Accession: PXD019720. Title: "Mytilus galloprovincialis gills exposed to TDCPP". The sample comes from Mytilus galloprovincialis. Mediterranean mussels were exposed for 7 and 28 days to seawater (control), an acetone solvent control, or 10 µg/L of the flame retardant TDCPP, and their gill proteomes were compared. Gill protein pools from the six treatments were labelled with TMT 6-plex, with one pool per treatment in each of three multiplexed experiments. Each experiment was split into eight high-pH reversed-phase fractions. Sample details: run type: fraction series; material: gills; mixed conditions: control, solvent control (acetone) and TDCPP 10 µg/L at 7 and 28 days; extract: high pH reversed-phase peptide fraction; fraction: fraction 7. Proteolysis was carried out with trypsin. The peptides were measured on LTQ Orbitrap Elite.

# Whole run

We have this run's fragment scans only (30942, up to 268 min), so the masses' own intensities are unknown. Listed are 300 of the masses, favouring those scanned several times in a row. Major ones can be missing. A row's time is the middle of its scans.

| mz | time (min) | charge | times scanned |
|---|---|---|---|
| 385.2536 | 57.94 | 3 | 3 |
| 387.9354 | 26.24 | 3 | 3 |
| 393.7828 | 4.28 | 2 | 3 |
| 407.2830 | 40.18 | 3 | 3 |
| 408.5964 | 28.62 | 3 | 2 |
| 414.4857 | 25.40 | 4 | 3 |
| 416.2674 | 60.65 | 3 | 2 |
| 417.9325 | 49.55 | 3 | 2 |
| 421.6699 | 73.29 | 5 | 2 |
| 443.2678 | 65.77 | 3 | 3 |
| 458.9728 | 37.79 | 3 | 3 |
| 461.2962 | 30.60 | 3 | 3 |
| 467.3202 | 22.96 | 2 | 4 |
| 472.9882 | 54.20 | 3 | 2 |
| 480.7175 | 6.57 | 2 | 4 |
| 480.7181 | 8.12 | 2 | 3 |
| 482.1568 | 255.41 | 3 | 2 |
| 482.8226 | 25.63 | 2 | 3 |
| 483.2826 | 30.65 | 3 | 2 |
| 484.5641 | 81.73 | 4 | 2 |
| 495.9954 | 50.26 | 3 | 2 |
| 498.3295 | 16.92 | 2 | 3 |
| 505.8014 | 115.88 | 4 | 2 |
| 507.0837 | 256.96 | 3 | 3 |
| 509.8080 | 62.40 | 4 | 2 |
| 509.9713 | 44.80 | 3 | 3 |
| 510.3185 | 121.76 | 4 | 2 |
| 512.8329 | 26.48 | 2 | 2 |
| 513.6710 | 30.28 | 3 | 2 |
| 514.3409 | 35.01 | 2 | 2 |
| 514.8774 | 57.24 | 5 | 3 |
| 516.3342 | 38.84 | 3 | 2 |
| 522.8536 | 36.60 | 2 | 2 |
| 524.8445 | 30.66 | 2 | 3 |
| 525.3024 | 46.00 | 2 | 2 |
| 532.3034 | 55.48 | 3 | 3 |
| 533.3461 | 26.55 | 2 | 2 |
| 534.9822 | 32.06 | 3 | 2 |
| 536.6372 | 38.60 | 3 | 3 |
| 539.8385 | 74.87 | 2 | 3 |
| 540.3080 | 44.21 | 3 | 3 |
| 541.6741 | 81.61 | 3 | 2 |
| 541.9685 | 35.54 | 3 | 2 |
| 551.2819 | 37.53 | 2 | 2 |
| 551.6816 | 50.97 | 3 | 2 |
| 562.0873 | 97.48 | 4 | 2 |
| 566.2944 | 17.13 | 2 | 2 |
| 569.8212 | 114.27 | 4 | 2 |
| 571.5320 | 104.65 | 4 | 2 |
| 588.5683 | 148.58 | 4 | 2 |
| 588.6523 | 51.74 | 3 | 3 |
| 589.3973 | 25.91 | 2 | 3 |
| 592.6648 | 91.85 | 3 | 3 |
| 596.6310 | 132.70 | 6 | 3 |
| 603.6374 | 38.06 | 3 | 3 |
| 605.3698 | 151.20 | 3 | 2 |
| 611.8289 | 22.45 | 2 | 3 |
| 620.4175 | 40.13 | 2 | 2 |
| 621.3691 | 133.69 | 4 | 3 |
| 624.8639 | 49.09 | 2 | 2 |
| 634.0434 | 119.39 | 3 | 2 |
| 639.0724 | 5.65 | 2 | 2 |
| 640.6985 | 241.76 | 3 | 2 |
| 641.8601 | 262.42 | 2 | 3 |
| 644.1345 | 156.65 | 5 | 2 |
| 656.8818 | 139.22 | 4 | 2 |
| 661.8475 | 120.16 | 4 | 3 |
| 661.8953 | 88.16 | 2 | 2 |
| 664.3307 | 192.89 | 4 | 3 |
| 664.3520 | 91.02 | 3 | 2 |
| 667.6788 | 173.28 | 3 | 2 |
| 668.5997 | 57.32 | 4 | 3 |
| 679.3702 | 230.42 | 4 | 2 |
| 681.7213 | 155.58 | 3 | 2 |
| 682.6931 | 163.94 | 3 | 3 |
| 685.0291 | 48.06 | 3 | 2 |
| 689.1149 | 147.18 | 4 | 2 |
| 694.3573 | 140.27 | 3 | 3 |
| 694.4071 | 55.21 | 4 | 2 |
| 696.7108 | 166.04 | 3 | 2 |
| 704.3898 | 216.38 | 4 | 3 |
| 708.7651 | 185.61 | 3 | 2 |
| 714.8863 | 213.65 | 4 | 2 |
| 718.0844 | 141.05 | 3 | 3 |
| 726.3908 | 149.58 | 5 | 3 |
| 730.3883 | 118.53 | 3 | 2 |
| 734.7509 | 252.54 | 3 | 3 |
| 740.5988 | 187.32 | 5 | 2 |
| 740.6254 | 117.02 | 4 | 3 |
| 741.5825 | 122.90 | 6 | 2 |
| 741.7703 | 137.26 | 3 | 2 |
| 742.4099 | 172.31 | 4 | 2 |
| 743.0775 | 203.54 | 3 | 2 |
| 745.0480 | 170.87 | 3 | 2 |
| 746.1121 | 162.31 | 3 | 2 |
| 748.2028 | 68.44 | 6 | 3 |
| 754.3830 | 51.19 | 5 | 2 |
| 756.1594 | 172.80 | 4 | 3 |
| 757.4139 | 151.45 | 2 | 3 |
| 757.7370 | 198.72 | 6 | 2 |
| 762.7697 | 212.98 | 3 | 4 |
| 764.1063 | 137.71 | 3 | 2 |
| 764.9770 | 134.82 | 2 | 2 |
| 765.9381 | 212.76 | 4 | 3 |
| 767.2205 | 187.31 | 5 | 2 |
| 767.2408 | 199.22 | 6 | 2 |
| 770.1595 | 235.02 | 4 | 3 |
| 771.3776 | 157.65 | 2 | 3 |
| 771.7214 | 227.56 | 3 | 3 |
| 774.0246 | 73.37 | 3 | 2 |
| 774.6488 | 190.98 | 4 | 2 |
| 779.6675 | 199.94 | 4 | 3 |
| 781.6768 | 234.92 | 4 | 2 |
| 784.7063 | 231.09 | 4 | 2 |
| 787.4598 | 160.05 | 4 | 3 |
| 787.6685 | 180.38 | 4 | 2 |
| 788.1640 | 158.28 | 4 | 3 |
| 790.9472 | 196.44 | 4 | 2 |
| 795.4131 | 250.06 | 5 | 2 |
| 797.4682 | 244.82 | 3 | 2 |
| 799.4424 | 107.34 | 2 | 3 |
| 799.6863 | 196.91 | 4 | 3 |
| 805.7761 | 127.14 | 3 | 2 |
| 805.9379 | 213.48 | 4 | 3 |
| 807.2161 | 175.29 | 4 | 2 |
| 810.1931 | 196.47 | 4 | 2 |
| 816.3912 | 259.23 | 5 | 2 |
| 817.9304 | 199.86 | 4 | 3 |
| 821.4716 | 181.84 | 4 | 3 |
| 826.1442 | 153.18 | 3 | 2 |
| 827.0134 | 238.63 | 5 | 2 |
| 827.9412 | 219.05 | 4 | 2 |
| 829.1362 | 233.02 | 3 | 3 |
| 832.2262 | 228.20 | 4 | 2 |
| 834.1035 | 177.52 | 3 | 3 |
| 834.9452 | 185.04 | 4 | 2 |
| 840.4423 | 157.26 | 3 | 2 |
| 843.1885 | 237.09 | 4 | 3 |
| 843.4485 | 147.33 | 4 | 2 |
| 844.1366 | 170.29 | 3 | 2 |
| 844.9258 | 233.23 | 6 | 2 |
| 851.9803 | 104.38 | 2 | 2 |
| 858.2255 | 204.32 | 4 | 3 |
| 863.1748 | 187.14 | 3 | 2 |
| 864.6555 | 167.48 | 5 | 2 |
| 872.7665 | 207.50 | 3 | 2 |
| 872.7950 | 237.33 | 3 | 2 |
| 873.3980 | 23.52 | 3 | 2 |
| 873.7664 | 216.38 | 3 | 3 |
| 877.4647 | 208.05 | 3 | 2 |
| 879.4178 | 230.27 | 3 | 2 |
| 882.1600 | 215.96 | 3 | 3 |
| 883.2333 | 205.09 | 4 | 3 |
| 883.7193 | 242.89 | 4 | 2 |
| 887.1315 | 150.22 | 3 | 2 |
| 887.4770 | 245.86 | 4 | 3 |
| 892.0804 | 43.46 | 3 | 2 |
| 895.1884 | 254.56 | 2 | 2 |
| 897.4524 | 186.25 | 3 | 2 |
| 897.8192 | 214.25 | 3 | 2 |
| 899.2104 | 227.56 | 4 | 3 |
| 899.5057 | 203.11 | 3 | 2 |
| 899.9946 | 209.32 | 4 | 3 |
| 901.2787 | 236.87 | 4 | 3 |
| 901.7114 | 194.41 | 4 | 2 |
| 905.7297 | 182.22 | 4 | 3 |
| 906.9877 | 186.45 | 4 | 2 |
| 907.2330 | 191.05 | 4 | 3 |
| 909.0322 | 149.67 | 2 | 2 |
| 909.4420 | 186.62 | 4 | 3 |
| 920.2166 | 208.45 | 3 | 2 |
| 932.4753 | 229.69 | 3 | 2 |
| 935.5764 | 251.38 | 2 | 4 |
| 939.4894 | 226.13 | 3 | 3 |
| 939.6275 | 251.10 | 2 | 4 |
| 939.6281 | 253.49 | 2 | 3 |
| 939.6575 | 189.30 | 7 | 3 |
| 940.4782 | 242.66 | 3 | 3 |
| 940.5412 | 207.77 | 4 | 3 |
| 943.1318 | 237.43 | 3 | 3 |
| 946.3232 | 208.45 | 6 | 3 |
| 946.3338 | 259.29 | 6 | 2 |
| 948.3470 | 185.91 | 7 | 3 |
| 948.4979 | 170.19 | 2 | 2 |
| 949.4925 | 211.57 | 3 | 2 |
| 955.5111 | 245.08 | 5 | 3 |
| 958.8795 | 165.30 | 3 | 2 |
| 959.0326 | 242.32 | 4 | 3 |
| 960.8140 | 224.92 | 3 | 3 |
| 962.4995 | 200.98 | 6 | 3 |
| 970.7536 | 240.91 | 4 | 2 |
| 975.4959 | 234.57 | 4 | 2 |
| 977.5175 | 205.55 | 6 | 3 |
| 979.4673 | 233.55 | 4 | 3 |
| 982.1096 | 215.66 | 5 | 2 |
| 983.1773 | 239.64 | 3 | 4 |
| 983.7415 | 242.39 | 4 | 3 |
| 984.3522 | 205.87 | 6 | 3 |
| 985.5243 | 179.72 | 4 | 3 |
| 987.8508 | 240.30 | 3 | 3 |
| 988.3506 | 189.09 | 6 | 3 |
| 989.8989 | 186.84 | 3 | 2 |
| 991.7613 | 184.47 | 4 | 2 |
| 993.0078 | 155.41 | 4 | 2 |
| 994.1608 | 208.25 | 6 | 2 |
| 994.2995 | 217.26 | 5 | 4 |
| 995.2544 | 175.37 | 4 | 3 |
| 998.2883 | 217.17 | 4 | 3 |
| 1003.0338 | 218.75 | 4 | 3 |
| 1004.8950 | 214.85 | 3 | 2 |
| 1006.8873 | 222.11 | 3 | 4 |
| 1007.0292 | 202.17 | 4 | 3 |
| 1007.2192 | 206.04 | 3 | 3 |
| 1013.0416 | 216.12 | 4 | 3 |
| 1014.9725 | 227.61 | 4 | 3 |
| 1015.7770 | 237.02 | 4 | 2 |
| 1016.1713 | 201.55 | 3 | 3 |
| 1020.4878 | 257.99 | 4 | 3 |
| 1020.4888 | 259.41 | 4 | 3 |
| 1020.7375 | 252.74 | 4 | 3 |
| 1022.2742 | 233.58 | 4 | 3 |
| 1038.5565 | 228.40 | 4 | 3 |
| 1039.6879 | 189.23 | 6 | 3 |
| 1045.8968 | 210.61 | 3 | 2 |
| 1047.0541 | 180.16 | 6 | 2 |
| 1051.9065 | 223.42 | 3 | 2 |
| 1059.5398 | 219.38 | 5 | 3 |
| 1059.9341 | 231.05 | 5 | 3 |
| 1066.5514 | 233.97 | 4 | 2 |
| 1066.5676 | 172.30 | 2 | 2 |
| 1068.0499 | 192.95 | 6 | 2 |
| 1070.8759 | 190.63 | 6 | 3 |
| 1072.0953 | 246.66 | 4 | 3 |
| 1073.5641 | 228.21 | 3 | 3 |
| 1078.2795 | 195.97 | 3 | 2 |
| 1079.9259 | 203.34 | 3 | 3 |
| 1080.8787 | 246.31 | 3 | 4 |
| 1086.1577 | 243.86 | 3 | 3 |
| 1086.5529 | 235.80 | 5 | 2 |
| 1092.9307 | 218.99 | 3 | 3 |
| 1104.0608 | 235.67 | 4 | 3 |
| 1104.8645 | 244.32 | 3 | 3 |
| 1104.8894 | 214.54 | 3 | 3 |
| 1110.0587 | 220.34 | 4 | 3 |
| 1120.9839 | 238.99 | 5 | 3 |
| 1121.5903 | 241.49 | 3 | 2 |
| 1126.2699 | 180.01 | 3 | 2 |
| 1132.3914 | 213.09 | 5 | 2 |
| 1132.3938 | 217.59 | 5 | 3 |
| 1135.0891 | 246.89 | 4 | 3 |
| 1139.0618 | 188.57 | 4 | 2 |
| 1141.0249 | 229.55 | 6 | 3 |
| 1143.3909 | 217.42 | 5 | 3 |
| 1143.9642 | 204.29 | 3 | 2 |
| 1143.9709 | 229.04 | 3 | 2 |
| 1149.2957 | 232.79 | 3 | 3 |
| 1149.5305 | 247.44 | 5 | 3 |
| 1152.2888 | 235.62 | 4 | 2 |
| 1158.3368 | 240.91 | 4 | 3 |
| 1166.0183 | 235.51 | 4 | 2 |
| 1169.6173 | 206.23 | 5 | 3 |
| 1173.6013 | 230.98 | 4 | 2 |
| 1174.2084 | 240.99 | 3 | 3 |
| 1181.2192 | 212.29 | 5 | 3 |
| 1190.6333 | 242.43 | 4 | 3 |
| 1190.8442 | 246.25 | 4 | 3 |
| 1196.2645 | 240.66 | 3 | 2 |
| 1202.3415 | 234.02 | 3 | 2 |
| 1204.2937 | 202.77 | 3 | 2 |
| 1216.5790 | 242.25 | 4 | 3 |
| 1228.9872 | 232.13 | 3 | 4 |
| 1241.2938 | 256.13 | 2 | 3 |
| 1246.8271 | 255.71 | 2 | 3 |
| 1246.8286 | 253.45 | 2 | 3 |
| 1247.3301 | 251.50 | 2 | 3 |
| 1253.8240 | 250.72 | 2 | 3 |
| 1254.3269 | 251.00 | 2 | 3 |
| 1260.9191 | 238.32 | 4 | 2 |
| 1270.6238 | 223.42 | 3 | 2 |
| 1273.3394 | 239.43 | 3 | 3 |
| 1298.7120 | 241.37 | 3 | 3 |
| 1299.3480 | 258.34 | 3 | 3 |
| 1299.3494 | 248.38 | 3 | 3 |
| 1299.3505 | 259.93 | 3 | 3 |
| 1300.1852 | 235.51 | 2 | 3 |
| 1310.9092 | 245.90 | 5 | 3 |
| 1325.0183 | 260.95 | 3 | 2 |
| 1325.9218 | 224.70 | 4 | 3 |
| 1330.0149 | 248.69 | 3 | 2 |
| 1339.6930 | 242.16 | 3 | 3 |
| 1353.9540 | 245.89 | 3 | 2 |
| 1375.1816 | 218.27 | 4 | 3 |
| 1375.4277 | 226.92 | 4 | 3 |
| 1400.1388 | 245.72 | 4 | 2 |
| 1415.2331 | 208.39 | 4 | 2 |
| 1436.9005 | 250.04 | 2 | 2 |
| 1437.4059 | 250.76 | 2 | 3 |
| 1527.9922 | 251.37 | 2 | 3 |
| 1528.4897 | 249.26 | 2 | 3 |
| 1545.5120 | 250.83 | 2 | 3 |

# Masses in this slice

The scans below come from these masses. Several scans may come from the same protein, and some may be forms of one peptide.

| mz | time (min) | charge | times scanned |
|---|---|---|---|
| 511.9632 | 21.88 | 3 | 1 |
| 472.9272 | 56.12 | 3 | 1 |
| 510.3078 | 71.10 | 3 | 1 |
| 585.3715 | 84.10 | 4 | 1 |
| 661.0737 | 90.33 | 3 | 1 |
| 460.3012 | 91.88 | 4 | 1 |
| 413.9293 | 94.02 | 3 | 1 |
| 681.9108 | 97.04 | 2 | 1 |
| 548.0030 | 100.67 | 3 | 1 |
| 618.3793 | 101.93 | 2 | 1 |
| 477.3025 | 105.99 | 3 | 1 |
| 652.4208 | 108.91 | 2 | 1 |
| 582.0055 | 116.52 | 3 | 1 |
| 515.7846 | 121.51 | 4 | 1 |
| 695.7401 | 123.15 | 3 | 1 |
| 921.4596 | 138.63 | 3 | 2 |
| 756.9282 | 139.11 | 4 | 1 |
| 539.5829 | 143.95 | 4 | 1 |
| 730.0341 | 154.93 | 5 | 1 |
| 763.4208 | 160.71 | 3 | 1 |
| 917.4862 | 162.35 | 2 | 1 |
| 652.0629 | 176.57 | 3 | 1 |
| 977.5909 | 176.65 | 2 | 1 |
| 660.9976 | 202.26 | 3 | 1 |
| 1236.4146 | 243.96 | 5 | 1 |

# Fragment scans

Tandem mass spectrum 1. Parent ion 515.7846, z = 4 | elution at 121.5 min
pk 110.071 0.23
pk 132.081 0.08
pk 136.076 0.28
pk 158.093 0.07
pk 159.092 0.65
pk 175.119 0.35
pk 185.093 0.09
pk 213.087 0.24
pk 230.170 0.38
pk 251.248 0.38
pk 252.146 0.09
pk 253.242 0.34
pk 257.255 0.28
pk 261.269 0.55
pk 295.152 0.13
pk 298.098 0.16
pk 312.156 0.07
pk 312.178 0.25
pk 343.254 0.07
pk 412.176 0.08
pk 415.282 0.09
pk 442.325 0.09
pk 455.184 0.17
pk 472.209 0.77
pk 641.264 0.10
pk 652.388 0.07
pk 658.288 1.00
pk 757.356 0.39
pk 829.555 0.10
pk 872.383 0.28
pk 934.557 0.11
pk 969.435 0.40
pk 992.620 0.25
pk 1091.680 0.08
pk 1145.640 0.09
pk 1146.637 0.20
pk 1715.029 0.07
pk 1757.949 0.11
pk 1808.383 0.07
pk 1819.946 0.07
Peak identities: y1+ +R 175.119 | y2+ +H 312.178 | y3+ +C(+57.02) 472.209 | y4+ +W 658.288 | y5+ +V 757.356 | y6+ +D 872.383 | y7+ +P 969.435 | b1+ +(+229.16)-I 343.254 | b3+ +K(+229.16)E 829.555 | b3++ 415.282 | b4+ +Y 992.620 | b5+ +V 1091.680 | b7++ +PD 652.388 | y1-NH3+ 158.093 | y2-NH3+ 295.152 | y3-NH3+ 455.184 | y4-NH3+ 641.264 | internal PD-CO 185.093 | internal PD 213.087 | internal C(+57.02)H 298.098 | internal VPD 312.156 | immonium H 110.071 | immonium Y 136.076 | immonium W 159.092 | cleaved tag 230.170
First choice: (+229.16)-IK(+229.16)EYVPDVWC(+57.02)HR
Confidence: 99%
Protein: Prolyl 4-hydroxylase alpha subunit domain-containing protein (MGAL_10B050175, A0A8B6BPT0)

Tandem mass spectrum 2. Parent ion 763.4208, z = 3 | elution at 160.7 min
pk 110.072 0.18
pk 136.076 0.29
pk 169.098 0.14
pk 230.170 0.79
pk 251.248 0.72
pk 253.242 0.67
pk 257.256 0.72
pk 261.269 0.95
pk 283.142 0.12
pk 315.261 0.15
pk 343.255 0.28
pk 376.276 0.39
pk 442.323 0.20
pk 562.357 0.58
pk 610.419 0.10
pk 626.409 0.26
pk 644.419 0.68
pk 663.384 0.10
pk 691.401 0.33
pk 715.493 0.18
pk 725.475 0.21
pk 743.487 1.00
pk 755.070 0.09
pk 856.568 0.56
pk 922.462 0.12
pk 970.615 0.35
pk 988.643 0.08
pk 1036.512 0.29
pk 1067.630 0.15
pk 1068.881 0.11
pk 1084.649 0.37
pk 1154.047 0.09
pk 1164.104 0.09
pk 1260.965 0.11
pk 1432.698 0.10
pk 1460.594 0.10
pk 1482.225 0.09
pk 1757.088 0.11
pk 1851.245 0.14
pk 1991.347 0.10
Peak identities: y1+ +K(+229.16) 376.276 | y2+ +W 562.357 | y3+ +E 691.401 | y5+ +C(+57.02)A 922.462 | y6+ +N 1036.512 | y10+ 1432.698 | b1+ +(+229.16)-I 343.255 | b2+ +V 442.323 | b4+ +TT 644.419 | b5+ +V 743.487 | b6+ +L 856.568 | b7+ +N 970.615 | b8+ +N 1084.649 | b4-H2O+ 626.409 | b5-H2O+ 725.475 | b8-NH3+ 1067.630 | a1+ 315.261 | a5+ 715.493 | internal PA 169.098 | internal NPA 283.142 | cleaved tag 230.170
First choice: (+229.16)-IVTTVLNNPANC(+57.02)AEWK(+229.16)
Confidence: 99%
Protein: aspartate transaminase (MGAL_10B042773, A0A8B6GLQ5)

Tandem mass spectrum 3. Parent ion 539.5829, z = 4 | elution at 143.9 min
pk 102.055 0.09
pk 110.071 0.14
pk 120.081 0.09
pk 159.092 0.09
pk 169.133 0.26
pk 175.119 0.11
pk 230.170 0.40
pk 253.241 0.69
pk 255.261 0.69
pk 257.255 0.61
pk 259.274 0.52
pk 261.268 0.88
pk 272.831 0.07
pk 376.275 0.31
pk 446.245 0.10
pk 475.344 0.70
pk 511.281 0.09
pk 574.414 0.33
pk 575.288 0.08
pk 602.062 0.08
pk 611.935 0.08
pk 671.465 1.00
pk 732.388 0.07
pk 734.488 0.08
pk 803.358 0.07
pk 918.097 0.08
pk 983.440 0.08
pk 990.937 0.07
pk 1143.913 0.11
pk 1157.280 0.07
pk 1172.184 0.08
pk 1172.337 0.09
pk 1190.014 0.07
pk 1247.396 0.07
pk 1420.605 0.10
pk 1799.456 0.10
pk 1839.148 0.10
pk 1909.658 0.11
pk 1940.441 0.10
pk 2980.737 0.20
Peak identities: y1+ +K(+229.16) 376.275 | y2+ +V 475.344 | y3+ +V 574.414 | y4+ +P 671.465 | b2+ +(+229.16)-TD 446.245 | b3+ +E 575.288 | immonium E 102.055 | immonium W 159.092 | cleaved tag 230.170
First choice: (+229.16)-TDEGK(+229.16)PWVLPVVK(+229.16)
Confidence: 99%
Protein: aspartate transaminase (MGAL_10B042773, A0A8B6GLQ5)

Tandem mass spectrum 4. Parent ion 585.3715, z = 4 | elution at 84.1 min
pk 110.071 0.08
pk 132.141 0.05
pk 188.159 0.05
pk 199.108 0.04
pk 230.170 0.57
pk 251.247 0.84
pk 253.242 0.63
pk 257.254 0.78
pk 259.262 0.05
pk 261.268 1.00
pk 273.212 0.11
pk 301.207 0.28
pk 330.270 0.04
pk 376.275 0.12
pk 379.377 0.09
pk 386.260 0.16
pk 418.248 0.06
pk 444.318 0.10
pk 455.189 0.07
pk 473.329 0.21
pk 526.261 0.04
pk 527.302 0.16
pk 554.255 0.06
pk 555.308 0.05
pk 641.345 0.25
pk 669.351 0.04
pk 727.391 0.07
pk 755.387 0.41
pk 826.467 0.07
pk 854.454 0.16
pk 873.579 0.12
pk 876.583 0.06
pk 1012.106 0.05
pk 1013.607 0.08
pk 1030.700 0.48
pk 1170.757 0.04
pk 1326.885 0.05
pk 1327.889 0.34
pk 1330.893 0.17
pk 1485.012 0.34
Peak identities: y1+ +K(+229.16) 376.275 | y5+ 1030.700 | y7+ +PK(+229.16) 1485.012 | b1+ +(+229.16)-A 301.207 | b3+ +PE 527.302 | b4+ +N 641.345 | b5+ +N 755.387 | b6+ +V 854.454 | a1+ 273.212 | a5+ 727.391 | a6+ 826.467 | internal PENN 455.189 | internal PENNV 554.255 | cleaved tag 230.170
First choice: (+229.16)-APENNVPK(+229.16)PSLK(+229.16)K(+229.16)
Confidence: 99%
Protein: Poly [ADP-ribose] polymerase (MGAL_10B032600, A0A8B6CYA7)

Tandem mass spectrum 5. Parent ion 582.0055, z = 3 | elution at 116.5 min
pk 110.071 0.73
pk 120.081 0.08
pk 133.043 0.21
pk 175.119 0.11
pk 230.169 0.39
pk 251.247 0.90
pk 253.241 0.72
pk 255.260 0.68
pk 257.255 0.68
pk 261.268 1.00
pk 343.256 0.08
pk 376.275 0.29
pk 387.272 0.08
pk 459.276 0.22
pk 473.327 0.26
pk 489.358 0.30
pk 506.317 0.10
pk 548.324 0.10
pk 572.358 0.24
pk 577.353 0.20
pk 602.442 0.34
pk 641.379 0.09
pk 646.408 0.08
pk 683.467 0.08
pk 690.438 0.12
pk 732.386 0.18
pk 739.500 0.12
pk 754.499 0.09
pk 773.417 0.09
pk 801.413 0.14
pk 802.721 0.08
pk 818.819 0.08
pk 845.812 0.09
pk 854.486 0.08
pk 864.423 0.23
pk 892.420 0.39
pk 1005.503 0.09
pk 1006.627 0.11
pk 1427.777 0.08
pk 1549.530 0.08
Peak identities: y1+ +K(+229.16) 376.275 | y2+ +I 489.358 | y3+ +L 602.442 | y4+ +H 739.500 | b3+ +(+229.16)-GAT 459.276 | b4+ +I 572.358 | b5+ +C(+57.02) 732.386 | b6+ +C(+57.02) 892.420 | b7+ +L 1005.503 | a6+ 864.423 | immonium H 110.071 | immonium C(cam) 133.043 | cleaved tag 230.169
First choice: (+229.16)-GATIC(+57.02)C(+57.02)LHLIK(+229.16)
Confidence: 99%
Protein: Poly [ADP-ribose] polymerase (MGAL_10B032600, A0A8B6CYA7)

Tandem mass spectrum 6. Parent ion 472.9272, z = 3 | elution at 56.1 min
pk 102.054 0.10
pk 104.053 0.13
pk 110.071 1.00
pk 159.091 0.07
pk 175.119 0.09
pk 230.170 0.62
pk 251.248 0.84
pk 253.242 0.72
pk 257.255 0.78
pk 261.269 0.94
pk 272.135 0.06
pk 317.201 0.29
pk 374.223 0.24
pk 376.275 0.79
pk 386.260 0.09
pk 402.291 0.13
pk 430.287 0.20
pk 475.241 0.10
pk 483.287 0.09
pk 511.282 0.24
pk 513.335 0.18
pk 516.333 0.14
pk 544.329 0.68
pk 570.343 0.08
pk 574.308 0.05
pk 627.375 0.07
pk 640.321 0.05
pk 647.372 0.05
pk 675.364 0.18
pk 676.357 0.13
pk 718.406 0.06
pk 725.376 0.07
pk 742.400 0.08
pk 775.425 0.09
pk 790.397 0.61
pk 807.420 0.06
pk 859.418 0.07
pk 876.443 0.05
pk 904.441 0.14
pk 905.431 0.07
Peak identities: y1+ +K(+229.16) 376.275 | y2+ +H 513.335 | y3+ +N 627.375 | y4+ +D 742.400 | b1+ +(+229.16)-S 317.201 | b2+ +L 430.287 | b3+ +N 544.329 | b4+ +M 675.364 | b5+ +D 790.397 | b6+ +N 904.441 | y4-NH3+ 725.376 | a2+ 402.291 | a3+ 516.333 | a4+ 647.372 | a6+ 876.443 | immonium M 104.053 | immonium H 110.071 | cleaved tag 230.170
First choice: (+229.16)-SLNMDNHK(+229.16)
Confidence: 99%
Protein: Poly [ADP-ribose] polymerase (MGAL_10B032600, A0A8B6CYA7)
Probable second peptide in the scan: (+229.16)-SGHEVTVWNR (3+), giving y1+ 175.119 | b2+ 374.223 | y3+ 475.241 | b3+ 511.282 | y4+ 574.308 | b4+ 640.321

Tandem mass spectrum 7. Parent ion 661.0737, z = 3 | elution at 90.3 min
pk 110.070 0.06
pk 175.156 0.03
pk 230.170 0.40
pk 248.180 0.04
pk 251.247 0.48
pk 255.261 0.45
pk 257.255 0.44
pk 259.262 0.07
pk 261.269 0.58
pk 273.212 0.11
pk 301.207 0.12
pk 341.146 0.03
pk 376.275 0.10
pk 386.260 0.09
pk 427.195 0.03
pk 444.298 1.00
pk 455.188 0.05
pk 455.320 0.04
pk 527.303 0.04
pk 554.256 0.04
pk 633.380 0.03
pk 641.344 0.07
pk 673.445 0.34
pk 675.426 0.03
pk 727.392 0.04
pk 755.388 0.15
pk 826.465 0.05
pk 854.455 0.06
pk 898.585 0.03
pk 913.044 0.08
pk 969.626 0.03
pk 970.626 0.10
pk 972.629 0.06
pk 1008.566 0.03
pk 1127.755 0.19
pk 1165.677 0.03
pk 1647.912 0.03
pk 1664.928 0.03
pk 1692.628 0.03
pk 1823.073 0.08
Relative to scan 4, this peptide measures about 357.26 Da lighter. Shared peaks include that scan's b1+, b3+, b4+, b5+, b6+ and y1+. Shifted by that mass: that scan's y5+ to 673.445 (y4+ here), y7+ to 1127.755 (y6+ here).
Peak identities: y1+ +K(+229.16) 376.275 | y4+ +PSL 673.445 | y6+ +PK(+229.16) 1127.755 | b1+ +(+229.16)-A 301.207 | b3+ +PE 527.303 | b4+ +N 641.344 | b5+ +N 755.388 | b6+ +V 854.455 | a1+ 273.212 | a5+ 727.392 | a6+ 826.465 | internal PEN 341.146 | internal PENN 455.188 | internal PENNV 554.256 | cleaved tag 230.170
First choice: (+229.16)-APENNVPK(+229.16)PSLK(+229.16)
Confidence: 99%
Protein: Poly [ADP-ribose] polymerase (MGAL_10B032600, A0A8B6CYA7)

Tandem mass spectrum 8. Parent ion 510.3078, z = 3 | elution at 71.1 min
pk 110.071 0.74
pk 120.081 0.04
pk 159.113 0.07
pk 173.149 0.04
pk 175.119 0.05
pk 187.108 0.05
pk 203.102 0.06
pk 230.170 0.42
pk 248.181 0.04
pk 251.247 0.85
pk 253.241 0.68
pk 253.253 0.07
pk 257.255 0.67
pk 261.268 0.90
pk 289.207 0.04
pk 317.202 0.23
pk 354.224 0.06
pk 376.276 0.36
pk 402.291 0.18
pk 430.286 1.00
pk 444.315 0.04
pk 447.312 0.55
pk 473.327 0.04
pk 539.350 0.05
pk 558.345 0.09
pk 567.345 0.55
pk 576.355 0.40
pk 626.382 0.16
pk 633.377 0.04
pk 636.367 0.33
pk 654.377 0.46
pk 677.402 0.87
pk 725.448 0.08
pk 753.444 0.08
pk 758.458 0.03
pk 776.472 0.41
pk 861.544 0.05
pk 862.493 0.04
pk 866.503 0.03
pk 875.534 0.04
Peak identities: y1+ +K(+229.16) 376.276 | y2+ +A 447.312 | y3+ +E 576.355 | y4+ +T 677.402 | y5+ +V 776.472 | y6+ +V 875.534 | b1+ +(+229.16)-S 317.202 | b2+ +I 430.286 | b3+ +H 567.345 | b4+ +S 654.377 | b5+ +V 753.444 | y3-H2O+ 558.345 | y5-H2O+ 758.458 | b4-H2O+ 636.367 | a1+ 289.207 | a2+ 402.291 | a3+ 539.350 | a4+ 626.382 | a5+ 725.448 | internal SV-CO 159.113 | internal SV 187.108 | immonium H 110.071 | cleaved tag 230.170
First choice: (+229.16)-SIHSVVTEAK(+229.16)
Confidence: 99%
Protein: aspartate transaminase (MGAL_10B042773, A0A8B6GLQ5)

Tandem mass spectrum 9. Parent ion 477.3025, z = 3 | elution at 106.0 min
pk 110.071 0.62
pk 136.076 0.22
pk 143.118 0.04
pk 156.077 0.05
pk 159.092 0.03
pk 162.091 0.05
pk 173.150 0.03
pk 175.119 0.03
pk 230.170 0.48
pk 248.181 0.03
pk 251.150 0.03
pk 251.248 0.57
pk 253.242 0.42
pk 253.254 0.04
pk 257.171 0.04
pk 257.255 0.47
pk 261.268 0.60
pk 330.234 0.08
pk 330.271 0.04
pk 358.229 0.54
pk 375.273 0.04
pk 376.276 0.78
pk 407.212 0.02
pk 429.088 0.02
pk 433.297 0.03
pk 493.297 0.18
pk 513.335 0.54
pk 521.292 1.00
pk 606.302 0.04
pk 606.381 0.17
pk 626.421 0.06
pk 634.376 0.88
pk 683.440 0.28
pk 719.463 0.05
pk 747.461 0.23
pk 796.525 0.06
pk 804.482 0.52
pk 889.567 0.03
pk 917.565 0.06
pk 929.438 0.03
Peak identities: y1+ +K(+229.16) 376.276 | y2+ +H 513.335 | y2++ 257.171 | y3+ +L 626.421 | y4+ +G 683.440 | y5+ +I 796.525 | b1+ +(+229.16)-Q 358.229 | b2+ +Y 521.292 | b3+ +L 634.376 | b4+ +I 747.461 | b5+ +G 804.482 | b6+ +L 917.565 | a1+ 330.234 | a2+ 493.297 | a3+ 606.381 | a4+ 719.463 | a6+ 889.567 | internal LH 251.150 | immonium H 110.071 | immonium Y 136.076 | cleaved tag 230.170
First choice: (+229.16)-QYLIGLHK(+229.16)
Confidence: 99%
Protein: Calcium uniporter protein (MGAL_10B070744, A0A8B6EVC3)

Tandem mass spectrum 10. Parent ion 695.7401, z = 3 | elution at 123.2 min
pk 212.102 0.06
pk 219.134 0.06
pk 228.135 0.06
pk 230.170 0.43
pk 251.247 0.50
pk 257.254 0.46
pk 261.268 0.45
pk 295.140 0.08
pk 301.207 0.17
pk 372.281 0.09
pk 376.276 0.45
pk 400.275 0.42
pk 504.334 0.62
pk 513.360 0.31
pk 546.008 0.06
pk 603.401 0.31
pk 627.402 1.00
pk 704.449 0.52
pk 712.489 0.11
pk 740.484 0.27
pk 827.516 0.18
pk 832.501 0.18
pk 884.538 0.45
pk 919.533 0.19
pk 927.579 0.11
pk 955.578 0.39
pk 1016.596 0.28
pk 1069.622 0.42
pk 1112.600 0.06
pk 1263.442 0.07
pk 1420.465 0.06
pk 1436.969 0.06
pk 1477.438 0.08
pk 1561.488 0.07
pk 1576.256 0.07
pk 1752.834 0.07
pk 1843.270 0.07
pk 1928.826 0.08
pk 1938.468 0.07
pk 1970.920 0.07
Peak identities: y1+ +K(+229.16) 376.276 | y2+ +Q 504.334 | y3+ +V 603.401 | y4+ +T 704.449 | y5+ +Q 832.501 | y6+ +S 919.533 | y7+ +P 1016.596 | b1+ +(+229.16)-A 301.207 | b2+ +V 400.275 | b3+ +L 513.360 | b4+ +N 627.402 | b5+ +L 740.484 | b6+ +S 827.516 | b7+ +G 884.538 | b8+ +A 955.578 | b9+ +N 1069.622 | a2+ 372.281 | a5+ 712.489 | a8+ 927.579 | internal NP 212.102 | internal LN 228.135 | cleaved tag 230.170
First choice: (+229.16)-AVLNLSGANPSQTVQK(+229.16)
Confidence: 99%
Protein: Poly [ADP-ribose] polymerase (MGAL_10B032600, A0A8B6CYA7)

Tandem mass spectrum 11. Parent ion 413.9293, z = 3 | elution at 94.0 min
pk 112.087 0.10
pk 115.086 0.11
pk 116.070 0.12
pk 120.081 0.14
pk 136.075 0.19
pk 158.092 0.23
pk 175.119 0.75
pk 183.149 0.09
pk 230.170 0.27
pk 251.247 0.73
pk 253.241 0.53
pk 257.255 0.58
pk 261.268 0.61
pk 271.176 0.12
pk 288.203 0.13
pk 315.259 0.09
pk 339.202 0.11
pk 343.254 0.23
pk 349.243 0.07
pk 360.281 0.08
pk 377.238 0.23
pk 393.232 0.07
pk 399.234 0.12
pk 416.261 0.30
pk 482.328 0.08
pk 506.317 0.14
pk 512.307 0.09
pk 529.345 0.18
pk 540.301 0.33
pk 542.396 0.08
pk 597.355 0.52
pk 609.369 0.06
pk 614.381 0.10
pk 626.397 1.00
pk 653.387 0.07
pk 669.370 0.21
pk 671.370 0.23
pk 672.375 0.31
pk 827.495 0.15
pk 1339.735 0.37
Peak identities: y1+ +R 175.119 | y2+ +L 288.203 | y3+ +Q 416.261 | y4+ +L 529.345 | y5+ +P 626.397 | b1+ +(+229.16)-L 343.254 | b3+ +RD 614.381 | y1-NH3+ 158.092 | y2-NH3+ 271.176 | y3-NH3+ 399.234 | y5-NH3+ 609.369 | b2-NH3+ 482.328 | b3-NH3+ 597.355 | a1+ 315.259 | internal PLQ 339.202 | immonium R-NH3 112.087 | cleaved tag 230.170
First choice: (+229.16)-LRDPLQLR
Confidence: 99%
Protein: Calcium uniporter protein (MGAL_10B070744, A0A8B6EVC3)

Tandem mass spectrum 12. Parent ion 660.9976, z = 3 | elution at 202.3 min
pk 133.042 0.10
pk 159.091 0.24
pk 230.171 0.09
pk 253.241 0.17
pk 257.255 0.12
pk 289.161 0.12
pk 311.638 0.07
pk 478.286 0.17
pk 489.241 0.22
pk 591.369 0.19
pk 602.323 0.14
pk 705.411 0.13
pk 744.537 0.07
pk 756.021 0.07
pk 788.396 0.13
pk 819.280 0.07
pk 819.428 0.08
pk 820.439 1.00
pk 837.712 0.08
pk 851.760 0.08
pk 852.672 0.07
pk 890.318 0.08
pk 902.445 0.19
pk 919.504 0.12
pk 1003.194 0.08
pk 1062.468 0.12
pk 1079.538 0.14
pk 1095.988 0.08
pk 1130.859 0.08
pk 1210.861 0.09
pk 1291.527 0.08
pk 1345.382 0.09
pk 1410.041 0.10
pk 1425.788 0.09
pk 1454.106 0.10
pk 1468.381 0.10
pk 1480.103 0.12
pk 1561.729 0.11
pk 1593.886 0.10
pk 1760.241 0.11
Peak identities: y2+ +NR 289.161 | y4+ +AE 489.241 | y5+ +L 602.323 | y6+ +W 788.396 | y7+ +N 902.445 | y8+ +C(+57.02) 1062.468 | b2+ +(+229.16)-FT 478.286 | b3+ +I 591.369 | b4+ +N 705.411 | b5+ +D 820.439 | b6+ +V 919.504 | b7+ +C(+57.02) 1079.538 | immonium C(cam) 133.042 | immonium W 159.091 | cleaved tag 230.171
First choice: (+229.16)-FTINDVC(+57.02)NWLAENR
Confidence: 99%
Protein: SAM domain-containing protein (MGAL_10B024937, A0A8B6DPV0)

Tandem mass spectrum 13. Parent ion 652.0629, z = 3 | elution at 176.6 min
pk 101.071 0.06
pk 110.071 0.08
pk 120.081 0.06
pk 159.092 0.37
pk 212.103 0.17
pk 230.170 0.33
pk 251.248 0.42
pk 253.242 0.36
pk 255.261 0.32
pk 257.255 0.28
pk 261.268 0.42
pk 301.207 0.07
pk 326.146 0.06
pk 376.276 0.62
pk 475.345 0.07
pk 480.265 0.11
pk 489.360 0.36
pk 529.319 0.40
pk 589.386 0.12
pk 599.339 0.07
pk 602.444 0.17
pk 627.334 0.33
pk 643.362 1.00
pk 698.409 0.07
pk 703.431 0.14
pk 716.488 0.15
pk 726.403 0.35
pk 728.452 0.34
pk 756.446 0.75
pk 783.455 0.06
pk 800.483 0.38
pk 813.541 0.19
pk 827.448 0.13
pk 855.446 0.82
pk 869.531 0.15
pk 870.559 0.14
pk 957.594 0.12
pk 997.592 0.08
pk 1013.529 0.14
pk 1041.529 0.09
Peak identities: y1+ +K(+229.16) 376.276 | y2+ +L 489.360 | y3+ +L 602.444 | y4+ +N 716.488 | y5+ +P 813.541 | y6+ +G 870.559 | y7+ +S 957.594 | b1+ +(+229.16)-A 301.207 | b3+ +LD 529.319 | b4+ +N 643.362 | b5+ +L 756.446 | b6+ +I 869.531 | b7+ +Q 997.592 | a5+ 728.452 | internal PN 212.103 | immonium Q 101.071 | cleaved tag 230.170
First choice: (+229.16)-ALDNLIQSGPNLLK(+229.16)
Confidence: 99%
Protein: RRM domain-containing protein (MGAL_10B020971, A0A8B6BZT7)

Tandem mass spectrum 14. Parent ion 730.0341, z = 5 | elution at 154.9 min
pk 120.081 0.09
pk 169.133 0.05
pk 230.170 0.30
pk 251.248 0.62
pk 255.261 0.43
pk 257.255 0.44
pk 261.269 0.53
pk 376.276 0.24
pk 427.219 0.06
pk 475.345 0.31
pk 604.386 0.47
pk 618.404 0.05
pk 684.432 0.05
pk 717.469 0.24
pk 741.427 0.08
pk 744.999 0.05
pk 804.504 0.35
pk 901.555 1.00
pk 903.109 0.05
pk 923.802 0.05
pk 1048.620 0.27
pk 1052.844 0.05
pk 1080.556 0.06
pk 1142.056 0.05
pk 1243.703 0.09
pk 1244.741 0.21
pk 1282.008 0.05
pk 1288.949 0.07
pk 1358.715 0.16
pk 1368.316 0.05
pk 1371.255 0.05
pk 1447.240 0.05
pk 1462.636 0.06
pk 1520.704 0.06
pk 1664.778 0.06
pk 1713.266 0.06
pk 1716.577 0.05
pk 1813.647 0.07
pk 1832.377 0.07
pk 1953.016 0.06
Peak identities: y1+ +K(+229.16) 376.276 | y2+ +V 475.345 | y3+ +E 604.386 | y4+ +I 717.469 | y5+ +S 804.504 | y6+ +P 901.555 | y7+ +F 1048.620 | y9+ +PV 1244.741 | b9+ 1243.703 | b10+ +D 1358.715 | b4-NH3+ 741.427 | internal PSIE 427.219 | immonium F 120.081 | cleaved tag 230.170
First choice: (+229.16)-RLQMLSGVEDSK(+229.16)LEK(+229.16)PVFPSIEVK(+229.16)
Confidence: 90%
Protein: Poly [ADP-ribose] polymerase (MGAL_10B032600, A0A8B6CYA7)

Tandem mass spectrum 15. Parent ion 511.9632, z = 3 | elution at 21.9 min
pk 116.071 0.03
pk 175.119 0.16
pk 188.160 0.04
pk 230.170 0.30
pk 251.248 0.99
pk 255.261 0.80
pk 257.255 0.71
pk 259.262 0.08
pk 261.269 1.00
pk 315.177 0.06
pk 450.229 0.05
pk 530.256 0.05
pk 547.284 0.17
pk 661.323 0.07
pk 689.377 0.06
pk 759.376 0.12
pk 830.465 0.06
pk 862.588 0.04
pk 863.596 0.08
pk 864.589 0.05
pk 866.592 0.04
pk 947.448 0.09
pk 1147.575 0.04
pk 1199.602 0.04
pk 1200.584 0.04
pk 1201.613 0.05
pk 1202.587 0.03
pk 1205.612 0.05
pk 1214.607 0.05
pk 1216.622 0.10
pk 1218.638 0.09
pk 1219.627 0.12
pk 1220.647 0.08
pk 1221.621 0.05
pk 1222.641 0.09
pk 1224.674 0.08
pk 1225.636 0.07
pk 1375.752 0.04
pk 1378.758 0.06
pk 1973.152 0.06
Peak identities: y1+ +R 175.119 | y4+ +SST 450.229 | y5+ +P 547.284 | y6+ +N 661.323 | y9+ +GTQ 947.448 | y5-NH3+ 530.256 | cleaved tag 230.170
First choice: (+229.16)-K(+229.16)GTQNPSSTR
Confidence: 90%
Protein: RRM domain-containing protein (MGAL_10B020971, A0A8B6BZT7)

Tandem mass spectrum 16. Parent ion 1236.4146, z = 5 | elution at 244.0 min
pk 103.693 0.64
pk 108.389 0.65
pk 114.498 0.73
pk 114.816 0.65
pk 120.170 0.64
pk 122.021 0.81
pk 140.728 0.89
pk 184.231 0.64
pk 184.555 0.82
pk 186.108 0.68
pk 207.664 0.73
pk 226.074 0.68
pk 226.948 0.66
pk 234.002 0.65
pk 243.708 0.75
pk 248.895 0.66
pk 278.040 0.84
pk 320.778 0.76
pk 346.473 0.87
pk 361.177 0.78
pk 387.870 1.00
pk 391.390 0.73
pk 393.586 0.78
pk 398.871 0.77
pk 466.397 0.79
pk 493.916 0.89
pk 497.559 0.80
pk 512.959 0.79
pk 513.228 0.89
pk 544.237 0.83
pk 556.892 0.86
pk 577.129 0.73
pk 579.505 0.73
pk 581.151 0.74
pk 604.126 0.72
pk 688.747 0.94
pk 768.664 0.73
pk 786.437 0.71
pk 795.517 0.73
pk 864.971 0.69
Peak identities: no assignments
First choice: unidentified

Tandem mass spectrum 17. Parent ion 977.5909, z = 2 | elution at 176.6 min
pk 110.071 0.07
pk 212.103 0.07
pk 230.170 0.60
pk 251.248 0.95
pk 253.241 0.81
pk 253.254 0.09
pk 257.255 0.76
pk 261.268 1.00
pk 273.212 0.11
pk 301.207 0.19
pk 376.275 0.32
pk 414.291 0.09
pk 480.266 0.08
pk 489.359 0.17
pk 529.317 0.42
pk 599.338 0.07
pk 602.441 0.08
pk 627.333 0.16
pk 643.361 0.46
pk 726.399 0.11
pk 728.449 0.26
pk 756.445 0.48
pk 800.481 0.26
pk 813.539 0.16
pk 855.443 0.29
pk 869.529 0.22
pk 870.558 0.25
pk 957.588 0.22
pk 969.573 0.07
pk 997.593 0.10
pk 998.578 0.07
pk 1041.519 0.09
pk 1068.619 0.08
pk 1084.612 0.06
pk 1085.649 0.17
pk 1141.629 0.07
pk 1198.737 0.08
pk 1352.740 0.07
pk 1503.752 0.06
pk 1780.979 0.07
Same neutral mass as scan 13, at another charge and at about the same time. Shared peaks include that scan's b6+, b7+, y1+, y2+, y3+, y5+, y6+ and y7+.
Peak identities: y1+ +K(+229.16) 376.275 | y2+ +L 489.359 | y3+ +L 602.441 | y5+ +PN 813.539 | y6+ +G 870.558 | y7+ +S 957.588 | y8+ +Q 1085.649 | y9+ +I 1198.737 | b1+ +(+229.16)-A 301.207 | b2+ +L 414.291 | b3+ +D 529.317 | b4+ +N 643.361 | b5+ +L 756.445 | b6+ +I 869.529 | b7+ +Q 997.593 | b8+ +S 1084.612 | b9+ +G 1141.629 | b11+ +PN 1352.740 | y8-NH3+ 1068.619 | a1+ 273.212 | a5+ 728.449 | cleaved tag 230.170
First choice: (+229.16)-ALDNLIQSGPNLLK(+229.16)
Confidence: 99%
Protein: RRM domain-containing protein (MGAL_10B020971, A0A8B6BZT7)

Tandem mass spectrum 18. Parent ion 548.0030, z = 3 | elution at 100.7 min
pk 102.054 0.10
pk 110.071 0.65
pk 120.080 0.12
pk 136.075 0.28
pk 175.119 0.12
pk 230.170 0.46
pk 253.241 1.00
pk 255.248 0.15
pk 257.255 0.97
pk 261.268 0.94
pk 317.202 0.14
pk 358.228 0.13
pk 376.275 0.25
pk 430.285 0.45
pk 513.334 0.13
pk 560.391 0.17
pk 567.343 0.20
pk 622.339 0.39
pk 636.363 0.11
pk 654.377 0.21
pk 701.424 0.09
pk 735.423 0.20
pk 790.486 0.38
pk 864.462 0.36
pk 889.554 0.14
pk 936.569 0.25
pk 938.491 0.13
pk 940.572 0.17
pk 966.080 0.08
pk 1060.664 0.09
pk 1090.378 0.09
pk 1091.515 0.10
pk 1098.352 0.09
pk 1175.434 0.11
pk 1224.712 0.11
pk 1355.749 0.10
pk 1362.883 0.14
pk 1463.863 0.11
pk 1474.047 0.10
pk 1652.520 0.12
Against scan 8, this peptide measures about 113.09 Da heavier. Shared peaks include that scan's b1+, b2+, b3+ and b4+. Shifted by that mass: scan 8's y2+ to 560.391 (y3+ here), y4+ to 790.486 (y5+ here), y5+ to 889.554 (y6+ here).
Peak identities: y3+ +AK(+229.16)L 560.391 | y5+ +TE 790.486 | y6+ +V 889.554 | b1+ +(+229.16)-S 317.202 | b2+ +I 430.285 | b3+ +H 567.343 | b4+ +S 654.377 | b4-H2O+ 636.363 | immonium E 102.054 | immonium H 110.071 | cleaved tag 230.170
First choice: (+229.16)-SIHSVVTEAK(+229.16)L
Confidence: 99%
Protein: aspartate transaminase (MGAL_10B042773, A0A8B6GLQ5)

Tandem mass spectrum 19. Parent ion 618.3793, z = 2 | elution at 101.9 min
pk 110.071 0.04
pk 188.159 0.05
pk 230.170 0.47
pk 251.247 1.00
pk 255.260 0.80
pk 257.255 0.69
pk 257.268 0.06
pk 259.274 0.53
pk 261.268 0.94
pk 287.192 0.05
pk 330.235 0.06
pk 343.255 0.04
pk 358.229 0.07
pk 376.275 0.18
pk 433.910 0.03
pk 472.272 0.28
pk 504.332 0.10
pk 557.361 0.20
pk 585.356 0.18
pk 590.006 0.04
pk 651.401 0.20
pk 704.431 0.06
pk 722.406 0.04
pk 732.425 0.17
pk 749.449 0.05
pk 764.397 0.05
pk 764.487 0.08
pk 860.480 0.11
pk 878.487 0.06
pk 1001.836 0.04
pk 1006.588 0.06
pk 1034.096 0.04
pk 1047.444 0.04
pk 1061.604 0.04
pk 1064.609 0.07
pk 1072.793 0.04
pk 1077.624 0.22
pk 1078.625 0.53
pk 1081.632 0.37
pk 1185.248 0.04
Peak identities: y1+ +K(+229.16) 376.275 | y2+ +Q 504.332 | y3+ +F 651.401 | y4+ +I 764.487 | b1+ +(+229.16)-G 287.192 | b2+ +A 358.229 | b3+ +N 472.272 | b4+ +I 585.356 | b5+ +F 732.425 | b6+ +Q 860.480 | a2+ 330.235 | a4+ 557.361 | a5+ 704.431 | cleaved tag 230.170
First choice: (+229.16)-GANIFQK(+229.16)
Confidence: 99%
Protein: Poly [ADP-ribose] polymerase (MGAL_10B032600, A0A8B6CYA7)

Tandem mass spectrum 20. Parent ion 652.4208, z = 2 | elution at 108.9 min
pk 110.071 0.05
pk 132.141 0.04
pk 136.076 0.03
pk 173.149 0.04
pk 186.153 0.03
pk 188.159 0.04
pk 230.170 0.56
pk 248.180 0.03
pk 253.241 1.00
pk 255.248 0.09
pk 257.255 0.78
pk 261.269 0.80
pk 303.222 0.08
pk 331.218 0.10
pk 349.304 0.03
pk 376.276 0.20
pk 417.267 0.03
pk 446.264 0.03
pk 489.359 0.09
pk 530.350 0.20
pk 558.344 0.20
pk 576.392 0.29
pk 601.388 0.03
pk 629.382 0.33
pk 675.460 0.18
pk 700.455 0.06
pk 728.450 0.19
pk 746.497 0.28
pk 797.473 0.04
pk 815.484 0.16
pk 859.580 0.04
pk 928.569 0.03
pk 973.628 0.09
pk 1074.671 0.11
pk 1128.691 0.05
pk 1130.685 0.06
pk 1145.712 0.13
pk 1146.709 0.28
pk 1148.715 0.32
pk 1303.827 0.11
Peak identities: y1+ +K(+229.16) 376.276 | y2+ +L 489.359 | y3+ +S 576.392 | y4+ +V 675.460 | y5+ +A 746.497 | y6+ +I 859.580 | y7+ +N 973.628 | b1+ +(+229.16)-T 331.218 | b3+ +NI 558.344 | b4+ +A 629.382 | b5+ +V 728.450 | b6+ +S 815.484 | b7+ +L 928.569 | b6-H2O+ 797.473 | a1+ 303.222 | a2+ 417.267 | a3+ 530.350 | a4+ 601.388 | a5+ 700.455 | parent+ 1303.827 | cleaved tag 230.170
First choice: (+229.16)-TNIAVSLK(+229.16)
Confidence: 99%
Protein: Copper transport protein ATOX1 (MGAL_10B009303, A0A8B6D2Y5)

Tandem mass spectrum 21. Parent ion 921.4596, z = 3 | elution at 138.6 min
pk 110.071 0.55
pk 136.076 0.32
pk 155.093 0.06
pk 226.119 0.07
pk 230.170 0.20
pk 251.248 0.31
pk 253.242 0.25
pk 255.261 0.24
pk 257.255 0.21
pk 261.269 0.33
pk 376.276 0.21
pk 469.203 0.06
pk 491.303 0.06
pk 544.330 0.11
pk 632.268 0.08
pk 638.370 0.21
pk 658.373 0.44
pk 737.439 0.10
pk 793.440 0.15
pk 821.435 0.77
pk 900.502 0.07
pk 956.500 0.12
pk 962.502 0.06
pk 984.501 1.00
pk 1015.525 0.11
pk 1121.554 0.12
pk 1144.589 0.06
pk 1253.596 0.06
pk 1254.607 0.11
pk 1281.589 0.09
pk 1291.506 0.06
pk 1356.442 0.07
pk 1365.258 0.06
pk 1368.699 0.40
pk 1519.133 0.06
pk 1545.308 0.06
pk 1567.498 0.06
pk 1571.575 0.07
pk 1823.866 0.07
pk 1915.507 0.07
Peak identities: y1+ +K(+229.16) 376.276 | y2+ +D 491.303 | y3+ +F 638.370 | y4+ +V 737.439 | y5+ +Y 900.502 | y6+ +D 1015.525 | y9+ +PQQ 1368.699 | b3+ +(+229.16)-LSN 544.330 | b4+ +N 658.373 | b5+ +Y 821.435 | b6+ +Y 984.501 | b7+ +H 1121.554 | b8+ +C(+57.02) 1281.589 | a5+ 793.440 | a6+ 956.500 | a8+ 1253.596 | internal PQ 226.119 | internal PQQD 469.203 | internal PQQDY 632.268 | immonium H 110.071 | immonium Y 136.076 | cleaved tag 230.170
First choice: (+229.16)-LSNNYYHC(+57.02)IPQQDYVFDK(+229.16)
Confidence: 99%
Protein: Poly [ADP-ribose] polymerase (MGAL_10B032600, A0A8B6CYA7)

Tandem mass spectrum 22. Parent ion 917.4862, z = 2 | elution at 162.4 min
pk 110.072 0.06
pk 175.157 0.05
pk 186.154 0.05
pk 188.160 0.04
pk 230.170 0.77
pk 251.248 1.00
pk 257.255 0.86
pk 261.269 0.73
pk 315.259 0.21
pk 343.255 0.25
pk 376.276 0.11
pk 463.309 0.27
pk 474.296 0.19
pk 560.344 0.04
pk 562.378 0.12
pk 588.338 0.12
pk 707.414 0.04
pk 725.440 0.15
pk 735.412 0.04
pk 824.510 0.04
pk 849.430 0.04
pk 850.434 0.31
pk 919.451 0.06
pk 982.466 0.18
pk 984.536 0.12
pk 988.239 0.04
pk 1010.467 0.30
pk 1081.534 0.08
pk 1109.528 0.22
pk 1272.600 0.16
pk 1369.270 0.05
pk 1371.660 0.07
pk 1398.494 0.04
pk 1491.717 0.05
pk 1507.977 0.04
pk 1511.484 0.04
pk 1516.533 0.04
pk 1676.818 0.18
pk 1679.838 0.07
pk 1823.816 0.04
Peak identities: y1+ +K(+229.16) 376.276 | y2+ +S 463.309 | y3+ +V 562.378 | y4+ +Y 725.440 | y5+ +V 824.510 | y6+ +C(+57.02) 984.536 | y10+ 1491.717 | b1+ +(+229.16)-L 343.255 | b2+ +M 474.296 | b3+ +N 588.338 | b4+ +F 735.412 | b5+ +D 850.434 | b6+ +C(+57.02) 1010.467 | b7+ +V 1109.528 | b8+ +Y 1272.600 | b9+ +V 1371.660 | a1+ 315.259 | a3+ 560.344 | a4+ 707.414 | a6+ 982.466 | a7+ 1081.534 | cleaved tag 230.170
First choice: (+229.16)-LMNFDC(+57.02)VYVSK(+229.16)
Confidence: 99%
Protein: aspartate transaminase (MGAL_10B042773, A0A8B6GLQ5)

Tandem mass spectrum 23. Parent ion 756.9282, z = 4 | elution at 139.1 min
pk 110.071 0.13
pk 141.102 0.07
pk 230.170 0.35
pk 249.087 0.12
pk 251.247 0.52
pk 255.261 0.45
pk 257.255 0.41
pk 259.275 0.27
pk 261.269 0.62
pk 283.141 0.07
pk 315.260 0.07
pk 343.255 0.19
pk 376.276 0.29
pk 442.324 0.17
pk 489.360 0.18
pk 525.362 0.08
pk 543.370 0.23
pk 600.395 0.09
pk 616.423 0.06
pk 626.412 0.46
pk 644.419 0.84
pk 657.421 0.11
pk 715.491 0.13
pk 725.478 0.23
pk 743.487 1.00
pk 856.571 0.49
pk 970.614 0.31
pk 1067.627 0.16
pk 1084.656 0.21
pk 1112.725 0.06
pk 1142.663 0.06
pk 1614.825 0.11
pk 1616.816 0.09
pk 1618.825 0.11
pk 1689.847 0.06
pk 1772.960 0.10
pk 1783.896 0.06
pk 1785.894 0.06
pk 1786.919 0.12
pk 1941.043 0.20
Relative to scan 2, the neutral mass is about 736.44 Da heavier. The peaks in common include that scan's b1+, b2+, b4+, b5+, b6+, b7+, b8+ and y1+. Shifted by that mass: that scan's y6+ to 1772.960 (y10+ here).
Peak identities: y1+ +K(+229.16) 376.276 | y2+ +I 489.360 | y5+ +K(+229.16)EH 1112.725 | y10+ 1772.960 | y12+ +PA 1941.043 | b1+ +(+229.16)-I 343.255 | b2+ +V 442.324 | b3+ +T 543.370 | b4+ +T 644.419 | b5+ +V 743.487 | b6+ +L 856.571 | b7+ +N 970.614 | b8+ +N 1084.656 | b3-H2O+ 525.362 | b5-H2O+ 725.478 | b8-NH3+ 1067.627 | a1+ 315.260 | a4+ 616.423 | a5+ 715.491 | internal NPA 283.141 | immonium H 110.071 | cleaved tag 230.170
First choice: (+229.16)-IVTTVLNNPANC(+57.02)AEWK(+229.16)EHIK(+229.16)
Confidence: 99%
Protein: aspartate transaminase (MGAL_10B042773, A0A8B6GLQ5)

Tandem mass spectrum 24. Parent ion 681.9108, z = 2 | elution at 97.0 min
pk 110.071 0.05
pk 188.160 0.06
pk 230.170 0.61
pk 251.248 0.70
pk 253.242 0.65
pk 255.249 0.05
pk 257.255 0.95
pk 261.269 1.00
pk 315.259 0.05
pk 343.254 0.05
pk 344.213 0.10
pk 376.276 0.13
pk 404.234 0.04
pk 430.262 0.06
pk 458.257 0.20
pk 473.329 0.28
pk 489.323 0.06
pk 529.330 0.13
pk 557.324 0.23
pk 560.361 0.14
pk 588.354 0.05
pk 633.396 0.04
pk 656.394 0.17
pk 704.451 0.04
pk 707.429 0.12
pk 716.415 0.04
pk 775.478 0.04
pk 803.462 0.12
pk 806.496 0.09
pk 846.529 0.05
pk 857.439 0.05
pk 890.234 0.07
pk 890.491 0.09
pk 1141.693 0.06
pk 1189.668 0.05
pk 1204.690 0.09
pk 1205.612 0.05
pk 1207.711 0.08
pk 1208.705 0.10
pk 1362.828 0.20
Peak identities: y1+ +K(+229.16) 376.276 | y2+ +P 473.329 | y3+ +S 560.361 | y4+ +F 707.429 | y5+ +V 806.496 | b1+ +(+229.16)-N 344.213 | b2+ +N 458.257 | b3+ +V 557.324 | b4+ +V 656.394 | b5+ +F 803.462 | b6+ +S 890.491 | a2+ 430.262 | a3+ 529.330 | cleaved tag 230.170
First choice: (+229.16)-NNVVFSPK(+229.16)
Confidence: 99%
Protein: Poly [ADP-ribose] polymerase (MGAL_10B032600, A0A8B6CYA7)
Probable second peptide in the scan: (+229.16)-SSIAAGLSAK(+229.16) (2+), giving b2+ 404.234 | b4+ 588.354 | y5+ 704.451 | b6+ 716.415 | y7+ 846.529

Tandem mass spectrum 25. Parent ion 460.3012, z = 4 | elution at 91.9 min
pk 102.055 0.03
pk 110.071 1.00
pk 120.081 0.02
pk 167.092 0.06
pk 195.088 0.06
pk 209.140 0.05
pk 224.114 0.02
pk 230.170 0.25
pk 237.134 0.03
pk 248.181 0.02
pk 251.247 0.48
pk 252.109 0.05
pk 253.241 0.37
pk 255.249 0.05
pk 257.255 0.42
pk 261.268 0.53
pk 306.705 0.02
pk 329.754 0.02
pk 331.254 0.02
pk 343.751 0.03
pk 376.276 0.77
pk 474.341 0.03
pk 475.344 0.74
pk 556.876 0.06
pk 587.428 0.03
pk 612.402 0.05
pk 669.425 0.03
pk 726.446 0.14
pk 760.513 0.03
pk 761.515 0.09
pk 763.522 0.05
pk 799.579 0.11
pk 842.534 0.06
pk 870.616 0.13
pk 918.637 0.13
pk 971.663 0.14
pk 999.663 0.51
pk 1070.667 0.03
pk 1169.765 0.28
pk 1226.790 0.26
Peak identities: y1+ +K(+229.16) 376.276 | y2+ +V 475.344 | y3+ +H 612.402 | y3++ 306.705 | y4+ +G 669.425 | y5+ +G 726.446 | b1+ +(+229.16)-K(+229.16) 587.428 | b2++ +V 343.751 | b3+ +L 799.579 | b4+ +A 870.616 | b5+ +E 999.663 | b6++ +I 556.876 | b7+ +G 1169.765 | b8+ +G 1226.790 | a5+ 971.663 | internal GH-CO 167.092 | internal GH 195.088 | internal HV-CO 209.140 | internal HV 237.134 | internal GGH 252.109 | immonium E 102.055 | immonium H 110.071 | cleaved tag 230.170
First choice: (+229.16)-K(+229.16)VLAEIGGHVK(+229.16)
Confidence: 99%
Protein: Poly [ADP-ribose] polymerase (MGAL_10B032600, A0A8B6CYA7)

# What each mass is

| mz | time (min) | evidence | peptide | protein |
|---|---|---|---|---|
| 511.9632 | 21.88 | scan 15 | (+229.16)-K(+229.16)GTQNPSSTR | RRM domain-containing protein (A0A8B6BZT7) |
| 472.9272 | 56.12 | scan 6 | (+229.16)-SLNMDNHK(+229.16) | Poly [ADP-ribose] polymerase (A0A8B6CYA7) |
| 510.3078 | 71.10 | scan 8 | (+229.16)-SIHSVVTEAK(+229.16) | aspartate transaminase (A0A8B6GLQ5) |
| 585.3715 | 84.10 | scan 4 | (+229.16)-APENNVPK(+229.16)PSLK(+229.16)K(+229.16) | Poly [ADP-ribose] polymerase (A0A8B6CYA7) |
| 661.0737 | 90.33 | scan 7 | (+229.16)-APENNVPK(+229.16)PSLK(+229.16) | Poly [ADP-ribose] polymerase (A0A8B6CYA7) |
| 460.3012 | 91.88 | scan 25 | (+229.16)-K(+229.16)VLAEIGGHVK(+229.16) | Poly [ADP-ribose] polymerase (A0A8B6CYA7) |
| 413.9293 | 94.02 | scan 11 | (+229.16)-LRDPLQLR | Calcium uniporter protein (A0A8B6EVC3) |
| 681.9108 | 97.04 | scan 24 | (+229.16)-NNVVFSPK(+229.16) | Poly [ADP-ribose] polymerase (A0A8B6CYA7) |
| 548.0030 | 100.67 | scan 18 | (+229.16)-SIHSVVTEAK(+229.16)L | aspartate transaminase (A0A8B6GLQ5) |
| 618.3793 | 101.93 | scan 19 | (+229.16)-GANIFQK(+229.16) | Poly [ADP-ribose] polymerase (A0A8B6CYA7) |
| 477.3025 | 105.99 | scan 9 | (+229.16)-QYLIGLHK(+229.16) | Calcium uniporter protein (A0A8B6EVC3) |
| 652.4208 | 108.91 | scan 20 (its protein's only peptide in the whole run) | (+229.16)-TNIAVSLK(+229.16) | Copper transport protein ATOX1 (A0A8B6D2Y5) (rests on one peptide) |
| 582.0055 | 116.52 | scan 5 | (+229.16)-GATIC(+57.02)C(+57.02)LHLIK(+229.16) | Poly [ADP-ribose] polymerase (A0A8B6CYA7) |
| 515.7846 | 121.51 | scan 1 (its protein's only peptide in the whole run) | (+229.16)-IK(+229.16)EYVPDVWC(+57.02)HR | Prolyl 4-hydroxylase alpha subunit domain-containing protein (A0A8B6BPT0) (rests on one peptide) |
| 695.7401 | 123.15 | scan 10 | (+229.16)-AVLNLSGANPSQTVQK(+229.16) | Poly [ADP-ribose] polymerase (A0A8B6CYA7) |
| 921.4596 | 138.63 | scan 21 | (+229.16)-LSNNYYHC(+57.02)IPQQDYVFDK(+229.16) | Poly [ADP-ribose] polymerase (A0A8B6CYA7) |
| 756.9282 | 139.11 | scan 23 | (+229.16)-IVTTVLNNPANC(+57.02)AEWK(+229.16)EHIK(+229.16) | aspartate transaminase (A0A8B6GLQ5) |
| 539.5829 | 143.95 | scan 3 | (+229.16)-TDEGK(+229.16)PWVLPVVK(+229.16) | aspartate transaminase (A0A8B6GLQ5) |
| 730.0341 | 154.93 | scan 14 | (+229.16)-RLQMLSGVEDSK(+229.16)LEK(+229.16)PVFPSIEVK(+229.16) | Poly [ADP-ribose] polymerase (A0A8B6CYA7) |
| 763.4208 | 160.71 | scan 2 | (+229.16)-IVTTVLNNPANC(+57.02)AEWK(+229.16) | aspartate transaminase (A0A8B6GLQ5) |
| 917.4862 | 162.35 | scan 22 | (+229.16)-LMNFDC(+57.02)VYVSK(+229.16) | aspartate transaminase (A0A8B6GLQ5) |
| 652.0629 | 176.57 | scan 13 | (+229.16)-ALDNLIQSGPNLLK(+229.16) | RRM domain-containing protein (A0A8B6BZT7) |
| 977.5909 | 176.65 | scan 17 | (+229.16)-ALDNLIQSGPNLLK(+229.16) | RRM domain-containing protein (A0A8B6BZT7) |
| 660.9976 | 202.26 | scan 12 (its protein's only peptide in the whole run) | (+229.16)-FTINDVC(+57.02)NWLAENR | SAM domain-containing protein (A0A8B6DPV0) (rests on one peptide) |
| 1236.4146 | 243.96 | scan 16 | unknown | - |

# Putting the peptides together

- Scans 2, 3, 8, 18, 22 and 23: 6 peptides of aspartate transaminase (MGAL_10B042773, A0A8B6GLQ5). These scans cover residues 41-53, 121-131, 299-318 and 398-408 of its 408 residues.
- Scans 4, 5, 6, 7, 10, 14, 19, 21, 24 and 25: 10 peptides of Poly [ADP-ribose] polymerase (MGAL_10B032600, A0A8B6CYA7). These scans cover residues 520-532, 590-605, 807-813, 873-883, 923-930, 1422-1445, 1665-1675, 1705-1722 and 1819-1826 of its 1988 residues.
- Scans 9 and 11: 2 peptides of Calcium uniporter protein (MGAL_10B070744, A0A8B6EVC3). These scans cover residues 281-288 and 317-324 of its 333 residues.
- Scans 13, 15 and 17: 2 peptides of RRM domain-containing protein (MGAL_10B020971, A0A8B6BZT7). These scans cover residues 205-214 and 614-627 of its 705 residues.